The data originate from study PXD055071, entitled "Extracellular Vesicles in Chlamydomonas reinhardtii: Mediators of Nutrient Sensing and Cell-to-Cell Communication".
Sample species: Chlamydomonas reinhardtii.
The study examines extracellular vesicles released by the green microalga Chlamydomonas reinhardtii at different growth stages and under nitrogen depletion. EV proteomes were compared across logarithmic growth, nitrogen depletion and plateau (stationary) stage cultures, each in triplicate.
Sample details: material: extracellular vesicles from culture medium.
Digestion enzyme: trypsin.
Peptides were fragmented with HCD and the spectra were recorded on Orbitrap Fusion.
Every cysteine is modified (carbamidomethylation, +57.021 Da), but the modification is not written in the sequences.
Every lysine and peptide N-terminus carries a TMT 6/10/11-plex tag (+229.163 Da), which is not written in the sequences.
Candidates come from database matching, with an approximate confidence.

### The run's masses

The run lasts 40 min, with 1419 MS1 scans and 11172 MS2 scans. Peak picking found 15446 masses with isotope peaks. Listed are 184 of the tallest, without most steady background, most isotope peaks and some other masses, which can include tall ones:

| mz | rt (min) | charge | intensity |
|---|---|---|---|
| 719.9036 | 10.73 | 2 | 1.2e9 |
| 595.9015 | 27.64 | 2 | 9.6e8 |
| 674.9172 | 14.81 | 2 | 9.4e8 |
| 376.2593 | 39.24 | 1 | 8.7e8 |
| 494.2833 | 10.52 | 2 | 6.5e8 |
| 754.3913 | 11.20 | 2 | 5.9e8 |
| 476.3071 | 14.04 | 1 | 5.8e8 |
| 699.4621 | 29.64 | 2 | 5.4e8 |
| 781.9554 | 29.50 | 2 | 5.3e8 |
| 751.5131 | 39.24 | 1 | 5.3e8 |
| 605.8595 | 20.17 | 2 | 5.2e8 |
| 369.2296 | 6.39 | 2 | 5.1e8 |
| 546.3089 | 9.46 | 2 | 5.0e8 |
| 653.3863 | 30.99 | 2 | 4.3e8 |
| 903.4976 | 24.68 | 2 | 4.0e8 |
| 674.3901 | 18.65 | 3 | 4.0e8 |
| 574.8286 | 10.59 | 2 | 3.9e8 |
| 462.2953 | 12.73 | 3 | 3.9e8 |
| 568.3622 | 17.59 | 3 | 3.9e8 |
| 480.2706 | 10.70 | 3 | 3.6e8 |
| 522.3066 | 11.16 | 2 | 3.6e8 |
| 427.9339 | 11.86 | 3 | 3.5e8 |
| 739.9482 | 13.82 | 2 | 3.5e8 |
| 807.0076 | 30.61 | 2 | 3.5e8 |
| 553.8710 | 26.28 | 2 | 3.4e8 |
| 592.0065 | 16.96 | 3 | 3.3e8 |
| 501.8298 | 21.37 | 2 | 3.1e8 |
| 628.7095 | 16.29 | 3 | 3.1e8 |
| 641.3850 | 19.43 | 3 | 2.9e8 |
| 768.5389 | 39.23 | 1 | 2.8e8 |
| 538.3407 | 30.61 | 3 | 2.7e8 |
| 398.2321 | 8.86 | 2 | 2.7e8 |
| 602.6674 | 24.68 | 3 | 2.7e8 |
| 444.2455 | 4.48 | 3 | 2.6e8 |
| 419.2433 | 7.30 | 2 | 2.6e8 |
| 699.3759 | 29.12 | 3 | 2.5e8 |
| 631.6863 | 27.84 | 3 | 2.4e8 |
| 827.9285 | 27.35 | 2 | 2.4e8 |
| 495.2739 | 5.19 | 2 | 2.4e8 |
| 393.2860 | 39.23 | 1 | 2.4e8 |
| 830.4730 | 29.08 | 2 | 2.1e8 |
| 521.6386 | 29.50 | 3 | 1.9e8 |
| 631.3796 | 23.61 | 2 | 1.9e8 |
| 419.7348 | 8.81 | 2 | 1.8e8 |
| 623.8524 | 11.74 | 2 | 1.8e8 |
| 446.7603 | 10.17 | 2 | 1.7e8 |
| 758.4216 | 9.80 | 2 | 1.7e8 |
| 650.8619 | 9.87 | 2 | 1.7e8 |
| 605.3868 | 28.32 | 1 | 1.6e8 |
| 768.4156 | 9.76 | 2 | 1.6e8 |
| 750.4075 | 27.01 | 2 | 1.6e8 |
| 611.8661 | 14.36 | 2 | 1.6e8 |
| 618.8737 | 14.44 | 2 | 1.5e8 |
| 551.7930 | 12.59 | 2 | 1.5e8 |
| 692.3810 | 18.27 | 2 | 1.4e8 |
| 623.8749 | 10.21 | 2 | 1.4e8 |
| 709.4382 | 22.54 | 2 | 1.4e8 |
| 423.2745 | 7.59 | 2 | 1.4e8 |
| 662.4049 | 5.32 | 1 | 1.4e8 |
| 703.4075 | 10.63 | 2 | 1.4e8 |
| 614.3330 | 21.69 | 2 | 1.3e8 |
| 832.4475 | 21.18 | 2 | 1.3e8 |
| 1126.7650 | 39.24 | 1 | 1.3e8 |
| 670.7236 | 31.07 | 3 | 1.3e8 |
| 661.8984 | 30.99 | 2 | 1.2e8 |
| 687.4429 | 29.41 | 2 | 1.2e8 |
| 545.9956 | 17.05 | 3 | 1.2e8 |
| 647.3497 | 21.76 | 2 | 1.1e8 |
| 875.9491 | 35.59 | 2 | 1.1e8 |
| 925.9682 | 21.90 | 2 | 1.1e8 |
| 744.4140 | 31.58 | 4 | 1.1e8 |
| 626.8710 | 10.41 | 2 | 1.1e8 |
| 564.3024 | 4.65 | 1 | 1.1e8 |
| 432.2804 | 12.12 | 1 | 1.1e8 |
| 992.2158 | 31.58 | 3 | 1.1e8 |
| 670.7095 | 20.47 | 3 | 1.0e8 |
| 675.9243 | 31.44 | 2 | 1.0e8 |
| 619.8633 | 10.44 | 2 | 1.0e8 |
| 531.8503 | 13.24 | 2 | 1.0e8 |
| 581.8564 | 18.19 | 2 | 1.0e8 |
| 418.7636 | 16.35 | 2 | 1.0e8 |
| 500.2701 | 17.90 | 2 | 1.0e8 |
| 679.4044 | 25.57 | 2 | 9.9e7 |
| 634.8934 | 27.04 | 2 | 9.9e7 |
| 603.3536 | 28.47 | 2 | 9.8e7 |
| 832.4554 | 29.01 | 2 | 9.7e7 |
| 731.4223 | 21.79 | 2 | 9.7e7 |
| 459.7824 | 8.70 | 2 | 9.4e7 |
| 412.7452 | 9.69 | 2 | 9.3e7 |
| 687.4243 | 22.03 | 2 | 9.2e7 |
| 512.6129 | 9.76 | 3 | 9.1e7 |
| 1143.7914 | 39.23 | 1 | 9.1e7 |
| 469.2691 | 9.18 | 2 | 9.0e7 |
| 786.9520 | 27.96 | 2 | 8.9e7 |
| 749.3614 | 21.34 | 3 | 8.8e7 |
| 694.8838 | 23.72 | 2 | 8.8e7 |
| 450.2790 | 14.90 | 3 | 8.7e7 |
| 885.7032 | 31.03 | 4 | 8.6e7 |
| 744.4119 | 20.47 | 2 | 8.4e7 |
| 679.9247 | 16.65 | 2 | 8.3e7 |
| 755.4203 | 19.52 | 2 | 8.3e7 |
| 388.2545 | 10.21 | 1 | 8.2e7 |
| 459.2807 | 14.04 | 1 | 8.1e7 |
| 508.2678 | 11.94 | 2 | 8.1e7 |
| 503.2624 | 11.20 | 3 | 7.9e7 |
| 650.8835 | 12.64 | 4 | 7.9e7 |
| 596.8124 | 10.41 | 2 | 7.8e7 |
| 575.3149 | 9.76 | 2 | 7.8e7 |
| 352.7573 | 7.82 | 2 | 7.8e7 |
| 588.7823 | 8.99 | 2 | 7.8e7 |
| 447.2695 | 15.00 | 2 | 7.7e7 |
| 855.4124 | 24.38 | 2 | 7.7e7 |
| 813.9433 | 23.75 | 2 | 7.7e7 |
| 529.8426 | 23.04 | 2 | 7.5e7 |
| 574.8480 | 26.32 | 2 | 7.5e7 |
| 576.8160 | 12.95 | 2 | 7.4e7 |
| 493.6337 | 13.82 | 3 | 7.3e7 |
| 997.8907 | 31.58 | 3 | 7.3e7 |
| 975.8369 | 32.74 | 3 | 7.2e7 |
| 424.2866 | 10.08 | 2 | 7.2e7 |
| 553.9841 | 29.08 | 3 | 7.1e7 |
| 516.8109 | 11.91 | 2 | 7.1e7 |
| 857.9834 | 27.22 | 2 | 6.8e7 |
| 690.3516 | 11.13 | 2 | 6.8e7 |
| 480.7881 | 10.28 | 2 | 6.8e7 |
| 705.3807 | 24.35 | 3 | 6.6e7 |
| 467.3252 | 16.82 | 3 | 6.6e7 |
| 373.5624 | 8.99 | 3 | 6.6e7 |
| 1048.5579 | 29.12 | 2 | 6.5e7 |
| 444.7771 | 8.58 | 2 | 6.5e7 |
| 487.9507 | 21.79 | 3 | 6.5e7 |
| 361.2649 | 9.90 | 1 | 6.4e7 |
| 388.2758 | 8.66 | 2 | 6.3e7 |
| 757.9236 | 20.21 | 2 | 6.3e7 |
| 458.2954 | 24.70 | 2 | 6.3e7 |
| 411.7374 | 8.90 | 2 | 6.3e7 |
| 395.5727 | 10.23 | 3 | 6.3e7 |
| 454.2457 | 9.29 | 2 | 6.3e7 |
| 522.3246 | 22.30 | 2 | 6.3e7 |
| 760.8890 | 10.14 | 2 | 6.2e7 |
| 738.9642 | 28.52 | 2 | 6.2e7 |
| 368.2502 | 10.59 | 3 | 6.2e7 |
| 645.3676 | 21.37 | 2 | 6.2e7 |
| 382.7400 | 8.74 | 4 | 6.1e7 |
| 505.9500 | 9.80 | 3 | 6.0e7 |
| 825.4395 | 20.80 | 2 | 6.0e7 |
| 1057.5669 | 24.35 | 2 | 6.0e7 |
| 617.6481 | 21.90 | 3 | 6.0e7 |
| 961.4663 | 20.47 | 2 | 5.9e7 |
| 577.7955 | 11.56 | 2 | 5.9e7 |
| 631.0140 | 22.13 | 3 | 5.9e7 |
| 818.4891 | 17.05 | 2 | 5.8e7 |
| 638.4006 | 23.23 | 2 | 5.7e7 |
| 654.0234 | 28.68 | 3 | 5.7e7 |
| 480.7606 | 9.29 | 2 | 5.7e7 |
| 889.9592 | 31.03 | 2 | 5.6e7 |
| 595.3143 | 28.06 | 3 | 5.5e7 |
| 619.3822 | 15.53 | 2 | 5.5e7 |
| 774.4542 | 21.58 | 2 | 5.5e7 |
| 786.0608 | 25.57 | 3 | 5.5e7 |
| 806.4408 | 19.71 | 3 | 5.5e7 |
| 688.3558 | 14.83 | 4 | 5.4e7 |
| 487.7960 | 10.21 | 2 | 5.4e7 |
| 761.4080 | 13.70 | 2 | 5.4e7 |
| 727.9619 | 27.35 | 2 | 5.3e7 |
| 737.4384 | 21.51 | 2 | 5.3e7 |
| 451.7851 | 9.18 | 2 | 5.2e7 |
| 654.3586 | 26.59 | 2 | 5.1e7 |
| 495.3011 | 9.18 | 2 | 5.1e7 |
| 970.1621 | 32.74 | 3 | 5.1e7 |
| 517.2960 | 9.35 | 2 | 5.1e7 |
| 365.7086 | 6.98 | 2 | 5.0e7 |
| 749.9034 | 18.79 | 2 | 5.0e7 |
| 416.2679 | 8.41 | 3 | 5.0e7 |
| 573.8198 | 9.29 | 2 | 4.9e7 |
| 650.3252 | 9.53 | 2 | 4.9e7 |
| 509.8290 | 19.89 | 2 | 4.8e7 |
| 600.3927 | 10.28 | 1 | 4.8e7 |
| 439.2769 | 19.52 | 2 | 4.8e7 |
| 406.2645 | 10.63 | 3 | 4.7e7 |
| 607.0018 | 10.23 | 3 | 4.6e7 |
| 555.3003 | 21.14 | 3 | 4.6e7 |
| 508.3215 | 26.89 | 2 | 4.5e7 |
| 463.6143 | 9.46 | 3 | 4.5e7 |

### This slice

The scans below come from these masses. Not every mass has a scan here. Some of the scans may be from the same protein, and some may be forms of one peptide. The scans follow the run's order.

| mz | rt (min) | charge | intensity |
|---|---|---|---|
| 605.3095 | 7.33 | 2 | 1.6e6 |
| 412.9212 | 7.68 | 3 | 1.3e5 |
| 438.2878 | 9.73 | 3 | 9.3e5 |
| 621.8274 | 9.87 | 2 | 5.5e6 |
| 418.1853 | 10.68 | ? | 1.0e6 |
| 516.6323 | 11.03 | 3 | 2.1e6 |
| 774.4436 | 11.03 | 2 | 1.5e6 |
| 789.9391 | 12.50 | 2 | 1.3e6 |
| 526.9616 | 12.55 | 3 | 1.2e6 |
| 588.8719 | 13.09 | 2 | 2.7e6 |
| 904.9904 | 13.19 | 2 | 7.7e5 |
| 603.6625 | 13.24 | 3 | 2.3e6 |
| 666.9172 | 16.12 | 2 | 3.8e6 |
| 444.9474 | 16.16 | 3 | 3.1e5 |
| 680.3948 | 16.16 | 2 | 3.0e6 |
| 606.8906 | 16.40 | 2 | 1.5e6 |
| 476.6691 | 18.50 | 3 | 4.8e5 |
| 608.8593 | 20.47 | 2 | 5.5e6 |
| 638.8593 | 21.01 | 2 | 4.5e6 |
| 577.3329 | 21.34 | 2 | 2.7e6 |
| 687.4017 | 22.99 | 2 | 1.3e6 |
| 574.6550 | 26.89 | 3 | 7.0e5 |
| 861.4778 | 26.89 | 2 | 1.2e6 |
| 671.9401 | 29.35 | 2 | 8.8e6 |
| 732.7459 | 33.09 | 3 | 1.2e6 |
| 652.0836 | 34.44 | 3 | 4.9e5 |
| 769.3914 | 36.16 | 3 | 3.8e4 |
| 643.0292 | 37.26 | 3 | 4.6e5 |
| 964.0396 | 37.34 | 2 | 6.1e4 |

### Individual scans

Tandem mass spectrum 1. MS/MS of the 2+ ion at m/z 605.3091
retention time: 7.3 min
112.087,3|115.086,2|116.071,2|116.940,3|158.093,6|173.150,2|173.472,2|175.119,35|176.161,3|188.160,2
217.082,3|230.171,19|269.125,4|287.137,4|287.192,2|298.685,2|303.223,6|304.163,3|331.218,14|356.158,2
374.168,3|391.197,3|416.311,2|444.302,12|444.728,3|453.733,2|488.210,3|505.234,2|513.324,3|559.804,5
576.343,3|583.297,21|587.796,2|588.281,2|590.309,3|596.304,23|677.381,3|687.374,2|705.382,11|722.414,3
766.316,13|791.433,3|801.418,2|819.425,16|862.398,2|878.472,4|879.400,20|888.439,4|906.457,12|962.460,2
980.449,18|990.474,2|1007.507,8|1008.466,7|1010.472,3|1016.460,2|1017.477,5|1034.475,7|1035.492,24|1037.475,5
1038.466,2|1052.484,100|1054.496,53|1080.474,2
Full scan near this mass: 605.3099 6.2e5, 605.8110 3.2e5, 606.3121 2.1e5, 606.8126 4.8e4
Possible sequences: {"TLCTNSER": "near certain, 99%"}
Marked peaks:
  112.087 R-NH3 immonium
  158.093 y1-NH3
  175.119 y1
  217.082 int(SE)
  230.171 intact tag
  287.137 y2-NH3
  303.223 a1
  304.163 y2
  331.218 b1
  374.168 y3-NH3
  391.197 y3
  416.311 a2
  444.302 b2
  488.210 y4-NH3
  505.234 y4
  576.343 a3
  596.304 precursor-H2O(2+)
  687.374 b4-H2O
  705.382 b4
  766.316 y6
  791.433 a5
  801.418 b5-H2O
  819.425 b5
  879.400 y7
  888.439 b6-H2O
  906.457 b6
  1007.507 a7
  1035.492 b7

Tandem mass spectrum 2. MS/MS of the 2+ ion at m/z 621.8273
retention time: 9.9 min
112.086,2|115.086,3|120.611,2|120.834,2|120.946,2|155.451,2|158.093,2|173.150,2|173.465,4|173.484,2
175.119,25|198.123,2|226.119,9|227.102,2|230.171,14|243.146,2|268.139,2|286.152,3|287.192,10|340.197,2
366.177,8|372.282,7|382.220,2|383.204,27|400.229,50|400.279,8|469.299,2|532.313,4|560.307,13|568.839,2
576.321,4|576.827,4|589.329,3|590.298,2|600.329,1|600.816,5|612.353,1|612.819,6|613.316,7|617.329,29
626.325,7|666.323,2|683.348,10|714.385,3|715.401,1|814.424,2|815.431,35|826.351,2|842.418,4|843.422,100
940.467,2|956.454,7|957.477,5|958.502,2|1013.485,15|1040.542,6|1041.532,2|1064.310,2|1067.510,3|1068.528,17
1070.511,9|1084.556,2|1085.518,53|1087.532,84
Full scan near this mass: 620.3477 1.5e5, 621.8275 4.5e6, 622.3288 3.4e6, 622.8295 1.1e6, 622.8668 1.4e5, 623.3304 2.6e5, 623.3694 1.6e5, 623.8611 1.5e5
Possible sequences: {"GLCGPEPQR": "near certain, 99%"}
Marked peaks:
  112.086 R-NH3 immonium
  158.093 y1-NH3
  175.119 y1
  198.123 int(PQ-CO)
  226.119 int(PQ)
  227.102 int(PE)
  230.171 intact tag
  286.152 y2-NH3
  287.192 b1
  372.282 a2
  382.220 y3-H2O
  383.204 y3-NH3
  400.229 y3
  400.279 b2
  532.313 a3
  560.307 b3
  589.329 a4
  612.819 precursor-H2O(2+)
  613.316 precursor-NH3(2+)
  617.329 b4
  626.325 y5
  666.323 y6-NH3
  683.348 y6
  714.385 b5
  815.431 a6
  826.351 y7-NH3
  843.422 b6
  940.467 b7
  956.454 y8
  1040.542 a8
  1068.528 b8

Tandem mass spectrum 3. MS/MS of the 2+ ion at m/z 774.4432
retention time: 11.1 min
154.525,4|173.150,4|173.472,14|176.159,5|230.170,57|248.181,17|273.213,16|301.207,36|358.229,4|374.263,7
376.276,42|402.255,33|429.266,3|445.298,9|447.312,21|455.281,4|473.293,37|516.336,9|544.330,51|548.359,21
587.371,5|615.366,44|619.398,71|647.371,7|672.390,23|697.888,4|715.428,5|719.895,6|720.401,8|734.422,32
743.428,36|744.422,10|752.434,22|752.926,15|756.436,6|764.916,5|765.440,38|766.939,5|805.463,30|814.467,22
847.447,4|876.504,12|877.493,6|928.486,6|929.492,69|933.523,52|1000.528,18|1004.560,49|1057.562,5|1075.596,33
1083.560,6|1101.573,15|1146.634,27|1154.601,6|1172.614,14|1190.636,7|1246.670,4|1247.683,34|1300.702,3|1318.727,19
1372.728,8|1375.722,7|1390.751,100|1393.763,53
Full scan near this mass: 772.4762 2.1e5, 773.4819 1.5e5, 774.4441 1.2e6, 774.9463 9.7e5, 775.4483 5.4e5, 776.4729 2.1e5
Possible sequences: {"ATAAAGAADATAK": "near certain, 99%"}
Marked peaks:
  230.170 intact tag
  273.213 a1
  301.207 b1
  374.263 a2
  376.276 y1
  402.255 b2
  445.298 a3
  447.312 y2
  455.281 b3-H2O
  473.293 b3
  516.336 a4
  544.330 b4
  548.359 y3
  587.371 a5
  615.366 b5
  619.398 y4
  672.390 b6
  715.428 a7
  734.422 y5
  743.428 b7
  765.440 precursor-H2O(2+)
  805.463 y6
  814.467 b8
  876.504 y7
  929.492 b9
  933.523 y8
  1000.528 b10
  1004.560 y9
  1075.596 y10
  1083.560 b11-H2O
  1101.573 b11
  1146.634 y11
  1154.601 b12-H2O
  1172.614 b12
  1247.683 y12

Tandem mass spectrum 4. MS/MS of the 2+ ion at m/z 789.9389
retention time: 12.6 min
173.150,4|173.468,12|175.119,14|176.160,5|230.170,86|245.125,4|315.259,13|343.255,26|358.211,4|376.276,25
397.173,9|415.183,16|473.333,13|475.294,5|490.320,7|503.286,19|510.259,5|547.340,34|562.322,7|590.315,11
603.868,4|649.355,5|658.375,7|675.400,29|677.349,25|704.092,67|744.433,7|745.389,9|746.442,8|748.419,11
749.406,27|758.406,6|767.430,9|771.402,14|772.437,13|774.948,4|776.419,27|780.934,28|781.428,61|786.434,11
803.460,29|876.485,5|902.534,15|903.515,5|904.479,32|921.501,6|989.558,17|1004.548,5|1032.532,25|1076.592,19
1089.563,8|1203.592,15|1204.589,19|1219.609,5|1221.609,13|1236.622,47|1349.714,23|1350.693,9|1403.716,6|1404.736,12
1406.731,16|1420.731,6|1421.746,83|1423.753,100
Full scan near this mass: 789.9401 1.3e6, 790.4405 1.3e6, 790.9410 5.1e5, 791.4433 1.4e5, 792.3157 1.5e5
Possible sequences: {"LCSSVQQGNK": "near certain, 99%"}
Marked peaks:
  230.170 intact tag
  315.259 a1
  343.255 b1
  376.276 y1
  475.294 a2
  490.320 y2
  503.286 b2
  547.340 y3
  562.322 a3
  590.315 b3
  649.355 a4
  658.375 y4-NH3
  675.400 y4
  677.349 b4
  748.419 a5
  758.406 b5-H2O
  776.419 b5
  780.934 precursor-H2O(2+)
  781.428 precursor-NH3(2+)
  786.434 y5-NH3
  803.460 y5
  876.485 a6
  902.534 y6
  904.479 b6
  989.558 y7
  1004.548 a7
  1032.532 b7
  1076.592 y8
  1089.563 b8
  1203.592 b9
  1204.589 b9 M+1
  1236.622 y9

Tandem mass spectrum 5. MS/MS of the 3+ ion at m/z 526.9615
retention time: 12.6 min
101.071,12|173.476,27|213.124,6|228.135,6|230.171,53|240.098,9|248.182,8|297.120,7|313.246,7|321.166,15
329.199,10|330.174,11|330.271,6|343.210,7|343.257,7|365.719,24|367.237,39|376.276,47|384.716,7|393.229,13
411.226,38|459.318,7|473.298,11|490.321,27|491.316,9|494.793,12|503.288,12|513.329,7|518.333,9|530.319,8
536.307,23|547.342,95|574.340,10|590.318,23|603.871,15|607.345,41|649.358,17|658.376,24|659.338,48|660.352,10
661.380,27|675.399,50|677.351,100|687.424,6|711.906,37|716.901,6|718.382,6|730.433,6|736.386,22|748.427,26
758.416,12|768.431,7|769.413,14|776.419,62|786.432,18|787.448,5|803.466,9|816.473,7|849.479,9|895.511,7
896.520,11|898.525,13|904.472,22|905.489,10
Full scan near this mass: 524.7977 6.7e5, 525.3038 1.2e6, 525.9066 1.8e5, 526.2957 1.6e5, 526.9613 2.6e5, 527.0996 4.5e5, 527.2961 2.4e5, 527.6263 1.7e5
The same neutral mass as scan 4, at another charge and at about the same time. The peaks in common include that scan's b4, b5, b6, y1, y2, y3, y4 and y5.
Possible sequences: {"LCSSVQQGNK": "near certain, 99%"}
Marked peaks:
  101.071 Q immonium
  228.135 int(VQ)
  230.171 intact tag
  343.257 b1
  376.276 y1
  473.298 y2-NH3
  490.321 y2
  503.288 b2
  530.319 y3-NH3
  547.342 y3
  590.318 b3
  649.358 a4
  658.376 y4-NH3
  659.338 b4-H2O
  675.399 y4
  677.351 b4
  748.427 a5
  758.416 b5-H2O
  776.419 b5
  786.432 y5-NH3
  803.466 y5
  904.472 b6

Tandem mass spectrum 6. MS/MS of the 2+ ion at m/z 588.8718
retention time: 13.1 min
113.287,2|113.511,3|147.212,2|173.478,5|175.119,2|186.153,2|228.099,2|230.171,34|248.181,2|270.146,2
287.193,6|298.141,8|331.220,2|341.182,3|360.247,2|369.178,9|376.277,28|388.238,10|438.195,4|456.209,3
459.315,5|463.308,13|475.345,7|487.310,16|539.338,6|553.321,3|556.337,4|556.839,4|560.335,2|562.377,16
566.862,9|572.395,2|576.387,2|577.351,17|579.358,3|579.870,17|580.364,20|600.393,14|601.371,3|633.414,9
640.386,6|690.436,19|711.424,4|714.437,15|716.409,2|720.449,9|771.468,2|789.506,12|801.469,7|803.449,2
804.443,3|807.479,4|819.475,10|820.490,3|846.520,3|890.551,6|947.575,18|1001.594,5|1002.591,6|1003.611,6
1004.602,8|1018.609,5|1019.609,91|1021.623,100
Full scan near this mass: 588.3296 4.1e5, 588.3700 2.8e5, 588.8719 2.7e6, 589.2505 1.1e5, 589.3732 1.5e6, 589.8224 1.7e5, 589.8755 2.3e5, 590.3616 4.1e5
Possible sequences: {"GTVLNSK": "near certain, 99%"}
Marked peaks:
  230.171 intact tag
  287.193 b1
  360.247 a2
  376.277 y1
  388.238 b2
  459.315 a3
  463.308 y2
  487.310 b3
  572.395 a4
  577.351 y3
  579.870 precursor-H2O(2+)
  580.364 precursor-NH3(2+)
  600.393 b4
  690.436 y4
  714.437 b5
  789.506 y5
  801.469 b6
  890.551 y6

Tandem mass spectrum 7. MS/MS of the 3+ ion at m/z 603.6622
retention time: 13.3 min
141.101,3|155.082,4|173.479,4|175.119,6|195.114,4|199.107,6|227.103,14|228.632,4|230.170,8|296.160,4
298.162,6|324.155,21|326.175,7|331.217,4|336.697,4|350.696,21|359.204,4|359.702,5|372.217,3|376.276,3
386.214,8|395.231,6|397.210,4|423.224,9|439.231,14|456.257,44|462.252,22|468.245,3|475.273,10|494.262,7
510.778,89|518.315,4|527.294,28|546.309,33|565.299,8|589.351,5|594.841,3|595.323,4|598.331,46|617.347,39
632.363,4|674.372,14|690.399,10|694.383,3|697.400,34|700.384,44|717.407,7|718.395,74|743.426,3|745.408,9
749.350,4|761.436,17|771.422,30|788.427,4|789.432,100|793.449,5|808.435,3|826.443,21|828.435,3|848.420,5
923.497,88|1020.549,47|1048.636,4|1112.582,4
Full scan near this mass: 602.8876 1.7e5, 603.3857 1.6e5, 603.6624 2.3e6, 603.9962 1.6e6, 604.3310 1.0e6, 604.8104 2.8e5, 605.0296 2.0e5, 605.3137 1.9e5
Possible sequences: {"TGSAATAPPEVAAPPSR": "near certain, 99%"}
Marked peaks:
  175.119 y1
  195.114 int(PP)
  199.107 int(PE-CO)
  227.103 int(PE)
  228.632 y4(2+)
  230.170 intact tag
  324.155 int(PPE)
  331.217 b1
  359.204 y3
  397.210 int(PEVA)
  423.224 int(PPEV)
  439.231 y4-NH3
  456.257 y4
  462.252 y9(2+)
  468.245 int(PEVAA)
  475.273 b3
  494.262 int(PPEVA)
  510.778 y10(2+)
  518.315 a4
  527.294 y5
  546.309 b4
  565.299 int(PPEVAA)
  589.351 a5
  598.331 y6
  617.347 b5
  690.399 a6
  697.400 y7
  700.384 b6-H2O
  718.395 b6
  761.436 a7
  771.422 b7-H2O
  789.432 b7
  808.435 y8-H2O
  826.443 y8
  923.497 y9
  1020.549 y10
  1112.582 b10

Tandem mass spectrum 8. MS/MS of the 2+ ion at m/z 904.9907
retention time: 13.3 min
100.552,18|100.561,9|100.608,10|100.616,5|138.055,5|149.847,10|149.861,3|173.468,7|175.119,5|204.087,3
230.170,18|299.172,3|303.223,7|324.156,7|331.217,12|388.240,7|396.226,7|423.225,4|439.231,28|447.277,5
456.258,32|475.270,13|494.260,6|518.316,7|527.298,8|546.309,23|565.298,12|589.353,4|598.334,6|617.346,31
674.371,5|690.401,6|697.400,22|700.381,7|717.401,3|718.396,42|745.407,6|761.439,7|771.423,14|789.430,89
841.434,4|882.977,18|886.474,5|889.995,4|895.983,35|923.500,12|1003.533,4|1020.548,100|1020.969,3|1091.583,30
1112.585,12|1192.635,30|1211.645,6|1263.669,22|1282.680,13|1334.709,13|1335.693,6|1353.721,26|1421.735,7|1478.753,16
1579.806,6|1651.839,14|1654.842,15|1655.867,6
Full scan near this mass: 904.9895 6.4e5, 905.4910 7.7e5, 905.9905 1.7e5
The same neutral mass as scan 7, in a different charge state and at about the same time. Shared peaks include scan 7's b10, y1, y4, y5, y6, y7, y9 and y10.
Possible sequences: {"TGSAATAPPEVAAPPSR": "near certain, 99%"}
Marked peaks:
  175.119 y1
  230.170 intact tag
  303.223 a1
  324.156 int(PPE)
  331.217 b1
  388.240 b2
  423.225 int(PPEV)
  439.231 y4-NH3
  447.277 a3
  456.258 y4
  475.270 b3
  494.260 int(PPEVA)
  518.316 a4
  527.298 y5
  546.309 b4
  565.298 int(PPEVAA)
  589.353 a5
  598.334 y6
  617.346 b5
  690.401 a6
  697.400 y7
  700.381 b6-H2O
  718.396 b6
  761.439 a7
  771.423 b7-H2O
  789.430 b7
  886.474 b8
  895.983 precursor-H2O(2+)
  923.500 y9
  1003.533 y10-NH3
  1020.548 y10
  1091.583 y11
  1112.585 b10
  1192.635 y12
  1211.645 b11
  1263.669 y13
  1282.680 b12
  1334.709 y14
  1353.721 b13
  1421.735 y15
  1478.753 y16

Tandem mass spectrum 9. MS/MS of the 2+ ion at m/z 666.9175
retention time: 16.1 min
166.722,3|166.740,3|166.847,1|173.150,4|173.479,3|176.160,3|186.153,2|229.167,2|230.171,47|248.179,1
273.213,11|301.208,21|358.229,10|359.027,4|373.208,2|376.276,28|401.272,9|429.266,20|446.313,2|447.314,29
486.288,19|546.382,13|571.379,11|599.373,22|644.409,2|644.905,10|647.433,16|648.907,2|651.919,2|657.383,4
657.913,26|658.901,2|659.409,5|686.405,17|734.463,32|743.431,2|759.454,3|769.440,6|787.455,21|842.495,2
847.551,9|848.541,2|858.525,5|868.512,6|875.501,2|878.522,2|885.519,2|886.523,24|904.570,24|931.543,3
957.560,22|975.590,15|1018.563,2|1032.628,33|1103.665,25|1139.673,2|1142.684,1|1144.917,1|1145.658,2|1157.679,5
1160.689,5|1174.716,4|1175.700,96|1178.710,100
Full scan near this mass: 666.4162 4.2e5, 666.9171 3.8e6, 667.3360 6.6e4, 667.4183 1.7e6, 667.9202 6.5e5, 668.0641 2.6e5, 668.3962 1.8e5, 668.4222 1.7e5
Possible sequences: {"AGAGLSTVAK": "near certain, 99%"}
Marked peaks:
  230.171 intact tag
  273.213 a1
  301.208 b1
  358.229 b2
  376.276 y1
  401.272 a3
  429.266 b3
  447.314 y2
  486.288 b4
  546.382 y3
  571.379 a5
  599.373 b5
  647.433 y4
  657.913 precursor-H2O(2+)
  686.405 b6
  734.463 y5
  759.454 a7
  769.440 b7-H2O
  787.455 b7
  847.551 y6
  858.525 a8
  868.512 b8-H2O
  886.523 b8
  904.570 y7
  957.560 b9
  1032.628 y9

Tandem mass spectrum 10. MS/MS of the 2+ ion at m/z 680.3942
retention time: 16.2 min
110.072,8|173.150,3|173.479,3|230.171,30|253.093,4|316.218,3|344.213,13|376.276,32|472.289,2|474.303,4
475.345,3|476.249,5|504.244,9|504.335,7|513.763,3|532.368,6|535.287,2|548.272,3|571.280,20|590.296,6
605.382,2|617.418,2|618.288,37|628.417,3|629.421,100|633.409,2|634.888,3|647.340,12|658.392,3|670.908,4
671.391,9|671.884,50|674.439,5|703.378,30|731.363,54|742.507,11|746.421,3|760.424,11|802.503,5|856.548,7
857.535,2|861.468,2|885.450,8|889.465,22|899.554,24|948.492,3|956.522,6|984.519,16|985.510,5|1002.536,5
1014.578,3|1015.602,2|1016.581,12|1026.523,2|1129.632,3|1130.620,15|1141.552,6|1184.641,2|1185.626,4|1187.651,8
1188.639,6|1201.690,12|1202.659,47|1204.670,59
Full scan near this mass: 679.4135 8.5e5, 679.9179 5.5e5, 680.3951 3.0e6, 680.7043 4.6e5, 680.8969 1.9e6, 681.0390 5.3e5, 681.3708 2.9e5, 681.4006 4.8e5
Possible sequences: {"NCNLPGVK": "near certain, 99%"}
Marked peaks:
  230.171 intact tag
  316.218 a1
  344.213 b1
  376.276 y1
  475.345 y2
  476.249 a2
  504.244 b2
  532.368 y3
  590.296 a3
  618.288 b3
  629.421 y4
  671.391 precursor-H2O(2+)
  671.884 precursor-NH3(2+)
  703.378 a4
  731.363 b4
  742.507 y5
  856.548 y6
  885.450 b6
  956.522 a7
  984.519 b7
  1016.581 y7

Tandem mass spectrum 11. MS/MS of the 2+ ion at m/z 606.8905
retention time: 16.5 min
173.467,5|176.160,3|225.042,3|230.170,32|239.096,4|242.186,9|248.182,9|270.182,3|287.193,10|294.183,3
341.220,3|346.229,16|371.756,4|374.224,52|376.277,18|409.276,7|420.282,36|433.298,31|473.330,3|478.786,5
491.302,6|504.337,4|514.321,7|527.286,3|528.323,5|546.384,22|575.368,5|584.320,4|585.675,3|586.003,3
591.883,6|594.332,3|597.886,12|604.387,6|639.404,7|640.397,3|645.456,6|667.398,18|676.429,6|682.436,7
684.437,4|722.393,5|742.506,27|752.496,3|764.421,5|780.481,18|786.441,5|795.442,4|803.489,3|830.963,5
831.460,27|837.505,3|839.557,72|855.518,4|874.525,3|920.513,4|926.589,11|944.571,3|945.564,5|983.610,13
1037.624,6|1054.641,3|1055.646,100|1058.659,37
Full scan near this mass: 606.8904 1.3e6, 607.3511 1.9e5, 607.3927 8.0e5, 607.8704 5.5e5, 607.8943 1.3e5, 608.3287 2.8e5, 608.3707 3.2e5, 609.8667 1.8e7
Possible sequences: {"GSPPVIGK": "near certain, 99%"}
Marked peaks:
  230.170 intact tag
  270.182 int(VIG)
  287.193 b1
  294.183 int(PPV)
  346.229 a2
  371.756 y5(2+)
  374.224 b2
  376.277 y1
  420.282 y6(2+)
  433.298 y2
  546.384 y3
  597.886 precursor-H2O(2+)
  639.404 a5
  645.456 y4
  667.398 b5
  742.506 y5
  780.481 b6
  837.505 b7
  839.557 y6
  926.589 y7

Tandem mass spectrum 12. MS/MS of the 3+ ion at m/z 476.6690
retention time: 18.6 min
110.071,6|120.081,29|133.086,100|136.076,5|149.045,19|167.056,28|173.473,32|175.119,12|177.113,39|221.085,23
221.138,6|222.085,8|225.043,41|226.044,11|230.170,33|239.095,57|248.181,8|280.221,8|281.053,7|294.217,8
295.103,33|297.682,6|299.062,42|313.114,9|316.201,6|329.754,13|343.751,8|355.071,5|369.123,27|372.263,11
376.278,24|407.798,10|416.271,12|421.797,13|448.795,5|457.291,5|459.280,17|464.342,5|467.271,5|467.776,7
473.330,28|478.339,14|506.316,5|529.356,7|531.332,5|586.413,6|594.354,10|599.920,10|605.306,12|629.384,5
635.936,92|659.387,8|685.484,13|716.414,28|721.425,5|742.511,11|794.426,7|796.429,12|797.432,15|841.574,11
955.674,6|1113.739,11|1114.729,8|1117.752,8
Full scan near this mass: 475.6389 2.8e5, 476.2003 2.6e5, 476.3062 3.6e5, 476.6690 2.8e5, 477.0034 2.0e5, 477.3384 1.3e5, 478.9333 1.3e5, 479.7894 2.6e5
Possible sequences: {"KVGVLPK": "very likely, 90%"}
Marked peaks:
  230.170 intact tag
  294.217 b1(2+)
  343.751 b2(2+)
  372.263 b3(2+)
  376.278 y1
  421.797 b4(2+)
  473.330 y2
  478.339 b5(2+)
  586.413 y3
  685.484 y4
  742.511 y5
  841.574 y6
  955.674 b5

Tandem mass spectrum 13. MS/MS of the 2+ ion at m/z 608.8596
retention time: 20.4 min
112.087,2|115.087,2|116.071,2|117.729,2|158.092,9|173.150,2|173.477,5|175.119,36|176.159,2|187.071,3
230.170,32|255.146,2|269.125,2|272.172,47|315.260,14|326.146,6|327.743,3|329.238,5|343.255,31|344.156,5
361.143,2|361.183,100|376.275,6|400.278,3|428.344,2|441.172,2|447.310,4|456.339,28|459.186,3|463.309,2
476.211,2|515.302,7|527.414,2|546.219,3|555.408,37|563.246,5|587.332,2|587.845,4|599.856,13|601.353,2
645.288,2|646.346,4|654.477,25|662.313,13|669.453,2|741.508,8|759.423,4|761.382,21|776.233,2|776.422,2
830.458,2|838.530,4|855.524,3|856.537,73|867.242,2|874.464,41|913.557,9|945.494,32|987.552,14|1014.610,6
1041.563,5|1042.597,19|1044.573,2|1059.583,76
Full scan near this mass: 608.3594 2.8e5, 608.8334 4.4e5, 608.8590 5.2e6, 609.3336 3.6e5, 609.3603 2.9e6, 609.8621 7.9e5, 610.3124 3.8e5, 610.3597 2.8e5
Possible sequences: {"LLVVSDGER": "near certain, 99%"}
Marked peaks:
  112.087 R-NH3 immonium
  158.092 y1-NH3
  175.119 y1
  187.071 int(GE)
  230.170 intact tag
  315.260 a1
  343.255 b1
  344.156 y3-NH3
  361.183 y3
  428.344 a2
  456.339 b2
  459.186 y4-NH3
  476.211 y4
  527.414 a3
  546.219 y5-NH3
  555.408 b3
  563.246 y5
  599.856 precursor-H2O(2+)
  645.288 y6-NH3
  654.477 b4
  662.313 y6
  741.508 b5
  761.382 y7
  838.530 b6-H2O
  856.537 b6
  874.464 y8
  913.557 b7
  1014.610 a8
  1042.597 b8

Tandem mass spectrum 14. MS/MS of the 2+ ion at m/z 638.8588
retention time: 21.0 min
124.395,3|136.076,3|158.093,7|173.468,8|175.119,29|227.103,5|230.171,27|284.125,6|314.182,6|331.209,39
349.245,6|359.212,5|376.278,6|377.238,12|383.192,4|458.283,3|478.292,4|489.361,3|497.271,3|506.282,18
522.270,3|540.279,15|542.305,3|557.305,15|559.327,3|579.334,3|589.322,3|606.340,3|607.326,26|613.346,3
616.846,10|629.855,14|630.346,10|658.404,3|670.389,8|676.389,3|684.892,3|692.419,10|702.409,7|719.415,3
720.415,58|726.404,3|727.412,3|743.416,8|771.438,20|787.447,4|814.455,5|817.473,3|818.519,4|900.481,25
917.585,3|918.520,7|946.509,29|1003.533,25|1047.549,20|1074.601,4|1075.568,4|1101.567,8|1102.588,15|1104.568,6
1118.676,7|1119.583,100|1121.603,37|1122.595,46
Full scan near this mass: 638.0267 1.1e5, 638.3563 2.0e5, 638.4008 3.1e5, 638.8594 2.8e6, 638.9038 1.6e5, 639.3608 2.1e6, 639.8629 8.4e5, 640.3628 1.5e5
Possible sequences: {"FETLPEGVR": "near certain, 99%"}
Marked peaks:
  158.093 y1-NH3
  175.119 y1
  227.103 int(PE)
  230.171 intact tag
  284.125 int(PEG)
  314.182 y3-NH3
  331.209 y3
  349.245 a1
  377.238 b1
  383.192 int(PEGV)
  478.292 a2
  506.282 b2
  540.279 y5-NH3
  557.305 y5
  579.334 a3
  589.322 b3-H2O
  607.326 b3
  629.855 precursor-H2O(2+)
  630.346 precursor-NH3(2+)
  670.389 y6
  692.419 a4
  702.409 b4-H2O
  720.415 b4
  771.438 y7
  817.473 b5
  900.481 y8
  918.520 a6
  946.509 b6
  1003.533 b7
Another precursor seems to contribute: EVTVELK [z=2] - y1 376.278, b2 458.283, y2 489.361, b3 559.327, b5 787.447, y5 818.519, y6 917.585

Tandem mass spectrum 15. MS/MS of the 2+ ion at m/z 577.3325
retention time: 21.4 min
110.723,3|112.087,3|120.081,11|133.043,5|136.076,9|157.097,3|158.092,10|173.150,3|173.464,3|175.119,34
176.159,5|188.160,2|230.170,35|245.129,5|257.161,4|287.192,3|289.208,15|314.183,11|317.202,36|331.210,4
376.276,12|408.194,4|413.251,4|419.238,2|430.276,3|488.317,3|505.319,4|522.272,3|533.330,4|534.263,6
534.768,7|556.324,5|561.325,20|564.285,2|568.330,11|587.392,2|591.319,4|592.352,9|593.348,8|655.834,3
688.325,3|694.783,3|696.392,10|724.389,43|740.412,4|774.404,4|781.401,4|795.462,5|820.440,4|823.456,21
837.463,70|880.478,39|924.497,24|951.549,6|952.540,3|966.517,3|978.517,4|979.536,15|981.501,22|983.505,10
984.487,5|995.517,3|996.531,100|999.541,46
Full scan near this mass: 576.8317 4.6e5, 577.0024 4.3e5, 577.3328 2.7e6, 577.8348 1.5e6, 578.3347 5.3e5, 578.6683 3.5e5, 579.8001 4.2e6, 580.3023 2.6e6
Possible sequences: {"SPFYVGVR": "near certain, 99%"}
Marked peaks:
  112.087 R-NH3 immonium
  120.081 F immonium
  136.076 Y immonium
  157.097 int(VG)
  158.092 y1-NH3
  175.119 y1
  230.170 intact tag
  245.129 int(PF)
  257.161 y2-NH3
  289.208 a1
  314.183 y3-NH3
  317.202 b1
  331.210 y3
  408.194 int(PFY)
  413.251 y4-NH3
  419.238 y7(2+)
  430.276 y4
  533.330 a3
  561.325 b3
  564.285 int(PFYVG)
  568.330 precursor-H2O(2+)
  593.348 y5
  696.392 a4
  724.389 b4
  740.412 y6
  795.462 a5
  820.440 y7-NH3
  823.456 b5
  837.463 y7
  880.478 b6
  951.549 a7
  979.536 b7

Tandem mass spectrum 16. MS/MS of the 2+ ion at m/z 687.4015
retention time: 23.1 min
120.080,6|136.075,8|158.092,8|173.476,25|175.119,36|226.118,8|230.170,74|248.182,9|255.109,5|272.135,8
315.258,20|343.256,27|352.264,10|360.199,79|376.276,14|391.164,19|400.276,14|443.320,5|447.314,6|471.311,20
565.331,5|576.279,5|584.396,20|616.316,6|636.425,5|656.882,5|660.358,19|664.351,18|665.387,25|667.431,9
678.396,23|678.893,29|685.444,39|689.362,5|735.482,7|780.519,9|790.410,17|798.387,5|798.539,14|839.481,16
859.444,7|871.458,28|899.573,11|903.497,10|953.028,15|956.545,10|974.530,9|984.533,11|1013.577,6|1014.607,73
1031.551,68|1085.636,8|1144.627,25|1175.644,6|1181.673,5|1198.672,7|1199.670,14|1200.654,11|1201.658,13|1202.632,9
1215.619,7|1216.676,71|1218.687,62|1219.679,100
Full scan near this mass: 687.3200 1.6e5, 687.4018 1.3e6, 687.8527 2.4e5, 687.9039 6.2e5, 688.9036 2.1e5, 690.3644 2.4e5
Possible sequences: {"LGALTITDANR": "near certain, 99%"}
Marked peaks:
  158.092 y1-NH3
  175.119 y1
  230.170 intact tag
  272.135 y2-NH3
  315.258 a1
  343.256 b1
  360.199 y3
  400.276 b2
  443.320 a3
  471.311 b3
  576.279 y5
  584.396 b4
  667.431 b5-H2O
  678.396 precursor-H2O(2+)
  678.893 precursor-NH3(2+)
  685.444 b5
  689.362 y6
  780.519 b6-H2O
  790.410 y7
  798.539 b6
  899.573 b7
  903.497 y8
  974.530 y9
  1014.607 b8
  1031.551 y10
  1085.636 b9
  1181.673 b10-H2O
  1199.670 b10

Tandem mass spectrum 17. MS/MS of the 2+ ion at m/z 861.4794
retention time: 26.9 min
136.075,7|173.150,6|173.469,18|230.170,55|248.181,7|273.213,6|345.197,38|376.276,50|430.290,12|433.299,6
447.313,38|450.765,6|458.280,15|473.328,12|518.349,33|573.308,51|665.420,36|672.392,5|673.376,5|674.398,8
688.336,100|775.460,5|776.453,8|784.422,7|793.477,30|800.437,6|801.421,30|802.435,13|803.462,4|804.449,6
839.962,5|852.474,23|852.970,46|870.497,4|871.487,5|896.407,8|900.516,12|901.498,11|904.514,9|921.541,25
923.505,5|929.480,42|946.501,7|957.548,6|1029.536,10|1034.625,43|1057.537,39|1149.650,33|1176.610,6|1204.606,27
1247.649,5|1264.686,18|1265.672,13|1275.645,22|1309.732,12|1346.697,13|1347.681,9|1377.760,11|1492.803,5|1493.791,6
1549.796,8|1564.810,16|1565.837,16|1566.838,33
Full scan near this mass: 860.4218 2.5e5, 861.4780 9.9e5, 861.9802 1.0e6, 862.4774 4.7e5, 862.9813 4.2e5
Possible sequences: {"DIDDLQQFAAK": "near certain, 99%"}
Marked peaks:
  230.170 intact tag
  345.197 b1
  376.276 y1
  430.290 a2
  447.313 y2
  458.280 b2
  518.349 y3
  573.308 b3
  665.420 y4
  688.336 b4
  776.453 y5-NH3
  793.477 y5
  801.421 b5
  852.474 precursor-H2O(2+)
  852.970 precursor-NH3(2+)
  904.514 y6-NH3
  921.541 y6
  929.480 b6
  1029.536 a7
  1034.625 y7
  1057.537 b7
  1149.650 y8
  1176.610 a8
  1204.606 b8
  1247.649 y9-NH3
  1264.686 y9
  1275.645 b9
  1377.760 y10

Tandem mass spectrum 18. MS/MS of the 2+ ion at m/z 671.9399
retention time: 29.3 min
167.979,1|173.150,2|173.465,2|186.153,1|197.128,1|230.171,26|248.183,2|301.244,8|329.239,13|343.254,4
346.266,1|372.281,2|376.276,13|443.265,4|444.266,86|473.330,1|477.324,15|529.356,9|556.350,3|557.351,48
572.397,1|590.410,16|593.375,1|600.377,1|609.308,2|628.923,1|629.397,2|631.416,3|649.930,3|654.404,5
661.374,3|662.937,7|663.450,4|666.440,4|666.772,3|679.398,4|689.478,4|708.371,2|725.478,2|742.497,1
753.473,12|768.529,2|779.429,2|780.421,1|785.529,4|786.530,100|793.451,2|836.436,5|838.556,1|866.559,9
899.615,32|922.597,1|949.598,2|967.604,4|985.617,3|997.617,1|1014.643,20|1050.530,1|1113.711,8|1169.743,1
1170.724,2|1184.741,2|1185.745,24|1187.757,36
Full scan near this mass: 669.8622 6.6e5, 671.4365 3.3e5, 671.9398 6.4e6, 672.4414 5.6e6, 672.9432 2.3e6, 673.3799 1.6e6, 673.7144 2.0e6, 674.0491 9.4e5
Possible sequences: {"VDIPVLTK": "near certain, 99%"}
Marked peaks:
  197.128 int(PV)
  230.171 intact tag
  301.244 a1
  329.239 b1
  376.276 y1
  444.266 b2
  477.324 y2
  529.356 a3
  557.351 b3
  572.397 y3-H2O
  590.410 y3
  654.404 b4
  662.937 precursor-H2O(2+)
  689.478 y4
  725.478 a5
  753.473 b5
  786.530 y5
  866.559 b6
  899.615 y6
  949.598 b7-H2O
  967.604 b7
  997.617 y7-NH3
  1014.643 y7

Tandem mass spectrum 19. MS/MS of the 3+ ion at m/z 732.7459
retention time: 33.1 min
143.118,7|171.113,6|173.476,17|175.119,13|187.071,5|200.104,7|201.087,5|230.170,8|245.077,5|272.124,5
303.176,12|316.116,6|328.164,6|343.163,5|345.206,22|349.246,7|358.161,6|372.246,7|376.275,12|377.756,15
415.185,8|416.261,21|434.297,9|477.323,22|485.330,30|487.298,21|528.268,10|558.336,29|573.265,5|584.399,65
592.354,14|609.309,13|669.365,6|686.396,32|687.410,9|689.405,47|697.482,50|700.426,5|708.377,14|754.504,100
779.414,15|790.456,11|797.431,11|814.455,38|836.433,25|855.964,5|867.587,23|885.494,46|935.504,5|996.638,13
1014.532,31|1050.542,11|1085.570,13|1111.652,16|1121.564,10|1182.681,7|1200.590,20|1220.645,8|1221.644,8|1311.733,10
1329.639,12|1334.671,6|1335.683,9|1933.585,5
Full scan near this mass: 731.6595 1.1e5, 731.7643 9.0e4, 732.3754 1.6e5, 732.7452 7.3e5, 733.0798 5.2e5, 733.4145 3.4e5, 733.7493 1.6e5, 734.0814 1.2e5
Possible sequences: {"AALVLGLEDAEAQQAALQR": "near certain, 99%"}
Marked peaks:
  143.118 int(LG-CO)
  171.113 int(LG)
  175.119 y1
  187.071 int(DA)
  200.104 int(AQ)
  201.087 int(AE)
  230.170 intact tag
  245.077 int(ED)
  272.124 int(AEA)
  303.176 y2
  316.116 int(EDA)
  328.164 int(AQQ)
  358.161 int(LED)
  372.246 b2
  415.185 int(GLED)
  416.261 y3
  485.330 b3
  487.298 y4
  558.336 y5
  584.399 b4
  669.365 y6-NH3
  686.396 y6
  697.482 b5
  754.504 b6
  797.431 y7-NH3
  814.455 y7
  867.587 b7
  885.494 y8
  996.638 b8
  1014.532 y9
  1085.570 y10
  1111.652 b9
  1182.681 b10
  1200.590 y11
  1311.733 b11
  1329.639 y12

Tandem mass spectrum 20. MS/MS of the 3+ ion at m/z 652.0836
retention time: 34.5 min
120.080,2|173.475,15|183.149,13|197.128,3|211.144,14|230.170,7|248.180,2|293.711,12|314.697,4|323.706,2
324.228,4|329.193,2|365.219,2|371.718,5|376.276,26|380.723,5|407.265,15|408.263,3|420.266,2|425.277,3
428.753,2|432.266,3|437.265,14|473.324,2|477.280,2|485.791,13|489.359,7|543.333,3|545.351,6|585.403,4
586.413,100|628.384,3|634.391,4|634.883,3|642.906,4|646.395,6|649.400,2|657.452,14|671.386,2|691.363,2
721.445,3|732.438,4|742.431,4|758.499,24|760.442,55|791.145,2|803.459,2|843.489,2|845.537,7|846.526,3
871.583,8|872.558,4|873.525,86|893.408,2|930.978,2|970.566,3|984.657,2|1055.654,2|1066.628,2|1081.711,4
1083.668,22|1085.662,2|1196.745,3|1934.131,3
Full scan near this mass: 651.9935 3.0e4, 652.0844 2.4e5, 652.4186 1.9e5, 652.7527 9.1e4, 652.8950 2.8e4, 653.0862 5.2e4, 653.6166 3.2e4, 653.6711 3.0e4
Possible sequences: {"TTLTNLPLITAPIK": "near certain, 99%"}
Marked peaks:
  183.149 int(LP-CO)
  211.144 int(LP)
  230.170 intact tag
  293.711 y3(2+)
  324.228 int(LPL)
  376.276 y1
  425.277 int(PLIT)
  432.266 b2
  489.359 y2
  545.351 b3
  586.413 y3
  628.384 b4-H2O
  646.395 b4
  657.452 y4
  742.431 b5-H2O
  758.499 y5
  760.442 b5
  871.583 y6
  873.525 b6
  984.657 y7
  1066.628 b8-NH3
  1081.711 y8
  1083.668 b8
  1196.745 b9

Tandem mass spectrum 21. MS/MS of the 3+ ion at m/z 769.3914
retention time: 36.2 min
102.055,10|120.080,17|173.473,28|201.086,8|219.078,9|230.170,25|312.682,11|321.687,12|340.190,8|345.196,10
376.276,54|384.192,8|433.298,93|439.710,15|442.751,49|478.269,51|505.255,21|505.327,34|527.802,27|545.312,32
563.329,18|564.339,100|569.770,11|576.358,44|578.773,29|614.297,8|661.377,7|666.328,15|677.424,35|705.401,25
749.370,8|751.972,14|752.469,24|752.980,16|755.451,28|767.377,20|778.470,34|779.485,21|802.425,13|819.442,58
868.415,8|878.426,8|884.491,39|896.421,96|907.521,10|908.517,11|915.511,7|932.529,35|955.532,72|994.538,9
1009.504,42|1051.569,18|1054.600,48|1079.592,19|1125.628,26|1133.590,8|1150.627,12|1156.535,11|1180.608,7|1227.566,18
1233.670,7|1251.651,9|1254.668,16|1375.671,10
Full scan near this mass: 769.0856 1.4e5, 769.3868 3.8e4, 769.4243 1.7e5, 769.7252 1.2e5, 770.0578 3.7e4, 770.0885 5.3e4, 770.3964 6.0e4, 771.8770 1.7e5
Possible sequences: {"DSSFTEIM(ox)AFLNEAEK": "near certain, 99%"}
Marked peaks:
  102.055 E immonium
  120.080 F immonium
  230.170 intact tag
  345.196 b1
  376.276 y1
  505.327 y2
  576.358 y3
  666.328 b4
  705.401 y4
  749.370 b5-H2O
  767.377 b5
  802.425 y5-NH3
  819.442 y5
  896.421 b6
  915.511 y6-NH3
  932.529 y6
  1009.504 b7
  1079.592 y7
  1133.590 y8-NH3
  1150.627 y8
  1156.535 b8
  1227.566 b9
  1233.670 y9-CH4SO

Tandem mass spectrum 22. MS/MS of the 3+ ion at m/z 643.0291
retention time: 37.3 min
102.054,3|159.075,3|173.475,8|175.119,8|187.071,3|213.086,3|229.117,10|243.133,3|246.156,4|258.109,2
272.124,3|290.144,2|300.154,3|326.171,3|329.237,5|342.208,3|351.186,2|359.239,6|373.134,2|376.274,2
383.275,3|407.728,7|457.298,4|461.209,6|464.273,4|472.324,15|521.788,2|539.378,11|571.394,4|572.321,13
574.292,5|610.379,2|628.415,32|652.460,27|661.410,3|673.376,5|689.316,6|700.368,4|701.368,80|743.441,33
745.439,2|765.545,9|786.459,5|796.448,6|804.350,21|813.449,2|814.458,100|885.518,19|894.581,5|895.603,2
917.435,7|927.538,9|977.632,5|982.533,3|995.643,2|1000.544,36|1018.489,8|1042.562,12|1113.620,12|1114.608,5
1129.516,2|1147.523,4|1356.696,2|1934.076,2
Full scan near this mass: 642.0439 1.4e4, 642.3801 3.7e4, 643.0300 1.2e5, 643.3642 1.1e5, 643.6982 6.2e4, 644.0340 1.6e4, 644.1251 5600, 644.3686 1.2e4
Possible sequences: {"NLDEIIDAADGVILAR": "near certain, 99%"}
Marked peaks:
  102.054 E immonium
  159.075 int(DA-CO)
  175.119 y1
  187.071 int(DA)
  229.117 int(LD)
  243.133 int(EI)
  246.156 y2
  258.109 int(DAA)
  272.124 int(DGV)
  300.154 int(IDA)
  359.239 y3
  373.134 int(DAAD)
  457.298 b2
  472.324 y4
  571.394 y5
  572.321 b3
  628.415 y6
  673.376 a4
  701.368 b4
  743.441 y7
  786.459 a5
  796.448 b5-H2O
  814.458 b5
  885.518 y9
  927.538 b6
  982.533 y10-H2O
  1000.544 y10
  1042.562 b7
  1356.696 b11

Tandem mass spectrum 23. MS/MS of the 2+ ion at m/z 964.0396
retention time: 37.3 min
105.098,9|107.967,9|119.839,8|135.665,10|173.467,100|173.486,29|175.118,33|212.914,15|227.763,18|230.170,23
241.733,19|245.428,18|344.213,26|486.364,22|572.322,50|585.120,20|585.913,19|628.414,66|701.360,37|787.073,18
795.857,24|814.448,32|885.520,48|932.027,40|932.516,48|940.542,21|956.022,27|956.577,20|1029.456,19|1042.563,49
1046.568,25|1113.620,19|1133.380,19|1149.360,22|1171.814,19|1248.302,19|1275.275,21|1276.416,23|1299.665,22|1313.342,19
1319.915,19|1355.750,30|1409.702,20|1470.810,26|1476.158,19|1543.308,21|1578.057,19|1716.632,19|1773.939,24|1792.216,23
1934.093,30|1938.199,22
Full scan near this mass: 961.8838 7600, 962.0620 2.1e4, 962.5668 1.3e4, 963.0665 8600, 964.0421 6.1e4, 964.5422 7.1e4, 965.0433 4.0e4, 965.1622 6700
The same neutral mass as scan 22, in a different charge state and at about the same time. Recurring here: that scan's b3, b4, b5, b7, y1, y6 and y9.
Possible sequences: {"NLDEIIDAADGVILAR": "near certain, 99%"}
Marked peaks:
  175.118 y1
  230.170 intact tag
  344.213 b1
  572.322 b3
  628.414 y6
  701.360 b4
  814.448 b5
  885.520 y9
  1042.563 b7
  1299.665 b10
  1355.750 y13

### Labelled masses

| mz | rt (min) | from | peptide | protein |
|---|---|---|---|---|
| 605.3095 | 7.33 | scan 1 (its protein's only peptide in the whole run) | TLCTNSER | Eukaryotic translation initiation factor 3 subunit E (A8JGK5) (rests on one peptide) |
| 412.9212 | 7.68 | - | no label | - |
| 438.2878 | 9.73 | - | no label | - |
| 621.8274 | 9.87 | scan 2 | GLCGPEPQR | Pyruvate kinase (A0A2K3DST4) |
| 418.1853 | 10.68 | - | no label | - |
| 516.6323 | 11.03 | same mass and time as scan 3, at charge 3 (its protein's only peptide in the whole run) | ATAAAGAADATAK | Uncharacterized protein (A8IR98) (rests on one peptide) |
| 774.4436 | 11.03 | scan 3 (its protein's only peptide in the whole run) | ATAAAGAADATAK | Uncharacterized protein (A8IR98) (rests on one peptide) |
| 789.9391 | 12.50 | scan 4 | LCSSVQQGNK | Pyruvate kinase (A0A2K3DST4) |
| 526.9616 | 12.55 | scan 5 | LCSSVQQGNK | Pyruvate kinase (A0A2K3DST4) |
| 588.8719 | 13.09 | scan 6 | GTVLNSK | Pyruvate kinase (A0A2K3DST4) |
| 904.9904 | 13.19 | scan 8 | TGSAATAPPEVAAPPSR | ABC transporter domain-containing protein (A0A2K3DT81) |
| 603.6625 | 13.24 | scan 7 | TGSAATAPPEVAAPPSR | ABC transporter domain-containing protein (A0A2K3DT81) |
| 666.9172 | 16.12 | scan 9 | AGAGLSTVAK | ABC transporter domain-containing protein (A0A2K3DT81) |
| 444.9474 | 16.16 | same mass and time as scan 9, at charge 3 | AGAGLSTVAK | ABC transporter domain-containing protein (A0A2K3DT81) |
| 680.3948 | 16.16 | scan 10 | NCNLPGVK | Pyruvate kinase (A0A2K3DST4) |
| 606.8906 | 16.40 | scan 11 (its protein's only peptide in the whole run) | GSPPVIGK | Major facilitator superfamily (MFS) profile domain-containing protein (A8IJH7) (rests on one peptide) |
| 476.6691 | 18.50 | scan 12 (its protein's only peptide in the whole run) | KVGVLPK | Uncharacterized protein (A8JAA9) (rests on one peptide) |
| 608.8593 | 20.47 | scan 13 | LLVVSDGER | Uncharacterized protein (A8HYN3) |
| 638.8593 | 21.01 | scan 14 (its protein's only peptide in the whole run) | FETLPEGVR | Golgi apparatus membrane protein TVP23 (A8IS54) (rests on one peptide) |
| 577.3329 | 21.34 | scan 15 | SPFYVGVR | Uncharacterized protein (A8HYN3) |
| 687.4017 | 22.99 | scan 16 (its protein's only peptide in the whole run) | LGALTITDANR | Uncharacterized protein (A8ISN1) (rests on one peptide) |
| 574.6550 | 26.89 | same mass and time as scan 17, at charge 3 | DIDDLQQFAAK | Pyruvate kinase (A0A2K3DST4) |
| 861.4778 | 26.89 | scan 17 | DIDDLQQFAAK | Pyruvate kinase (A0A2K3DST4) |
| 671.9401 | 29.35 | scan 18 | VDIPVLTK | Pyruvate kinase (A0A2K3DST4) |
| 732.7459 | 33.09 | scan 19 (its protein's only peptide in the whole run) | AALVLGLEDAEAQQAALQR | Uncharacterized protein (A0A2K3D3G3) (rests on one peptide) |
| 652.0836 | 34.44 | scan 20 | TTLTNLPLITAPIK | Pyruvate kinase (A0A2K3DST4) |
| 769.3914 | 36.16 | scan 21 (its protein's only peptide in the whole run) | DSSFTEIM(ox)AFLNEAEK | Uncharacterized protein (A8ITN7) (rests on one peptide) |
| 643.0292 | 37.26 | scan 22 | NLDEIIDAADGVILAR | Pyruvate kinase (A0A2K3DST4) |
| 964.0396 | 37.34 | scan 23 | NLDEIIDAADGVILAR | Pyruvate kinase (A0A2K3DST4) |

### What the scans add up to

- Scans 2, 4, 5, 6, 10, 17, 18, 20, 22 and 23: 8 peptides of Pyruvate kinase (CHLRE_05g234700v5, A0A2K3DST4). These scans cover residues 324-331, 341-351, 702-715, 850-859, 882-888, 1439-1446, 2053-2068 and 2275-2283 of its 2306 residues.
- Scans 7, 8 and 9: 2 peptides of ABC transporter domain-containing protein (CHLRE_05g241350v5, A0A2K3DT81). These scans cover residues 1425-1434 and 1513-1529 of its 1571 residues.
- Scans 13 and 15: 2 peptides of Uncharacterized protein (CHLRE_06g251400v5, A8HYN3). These scans cover residues 204-212 and 262-269 of its 617 residues.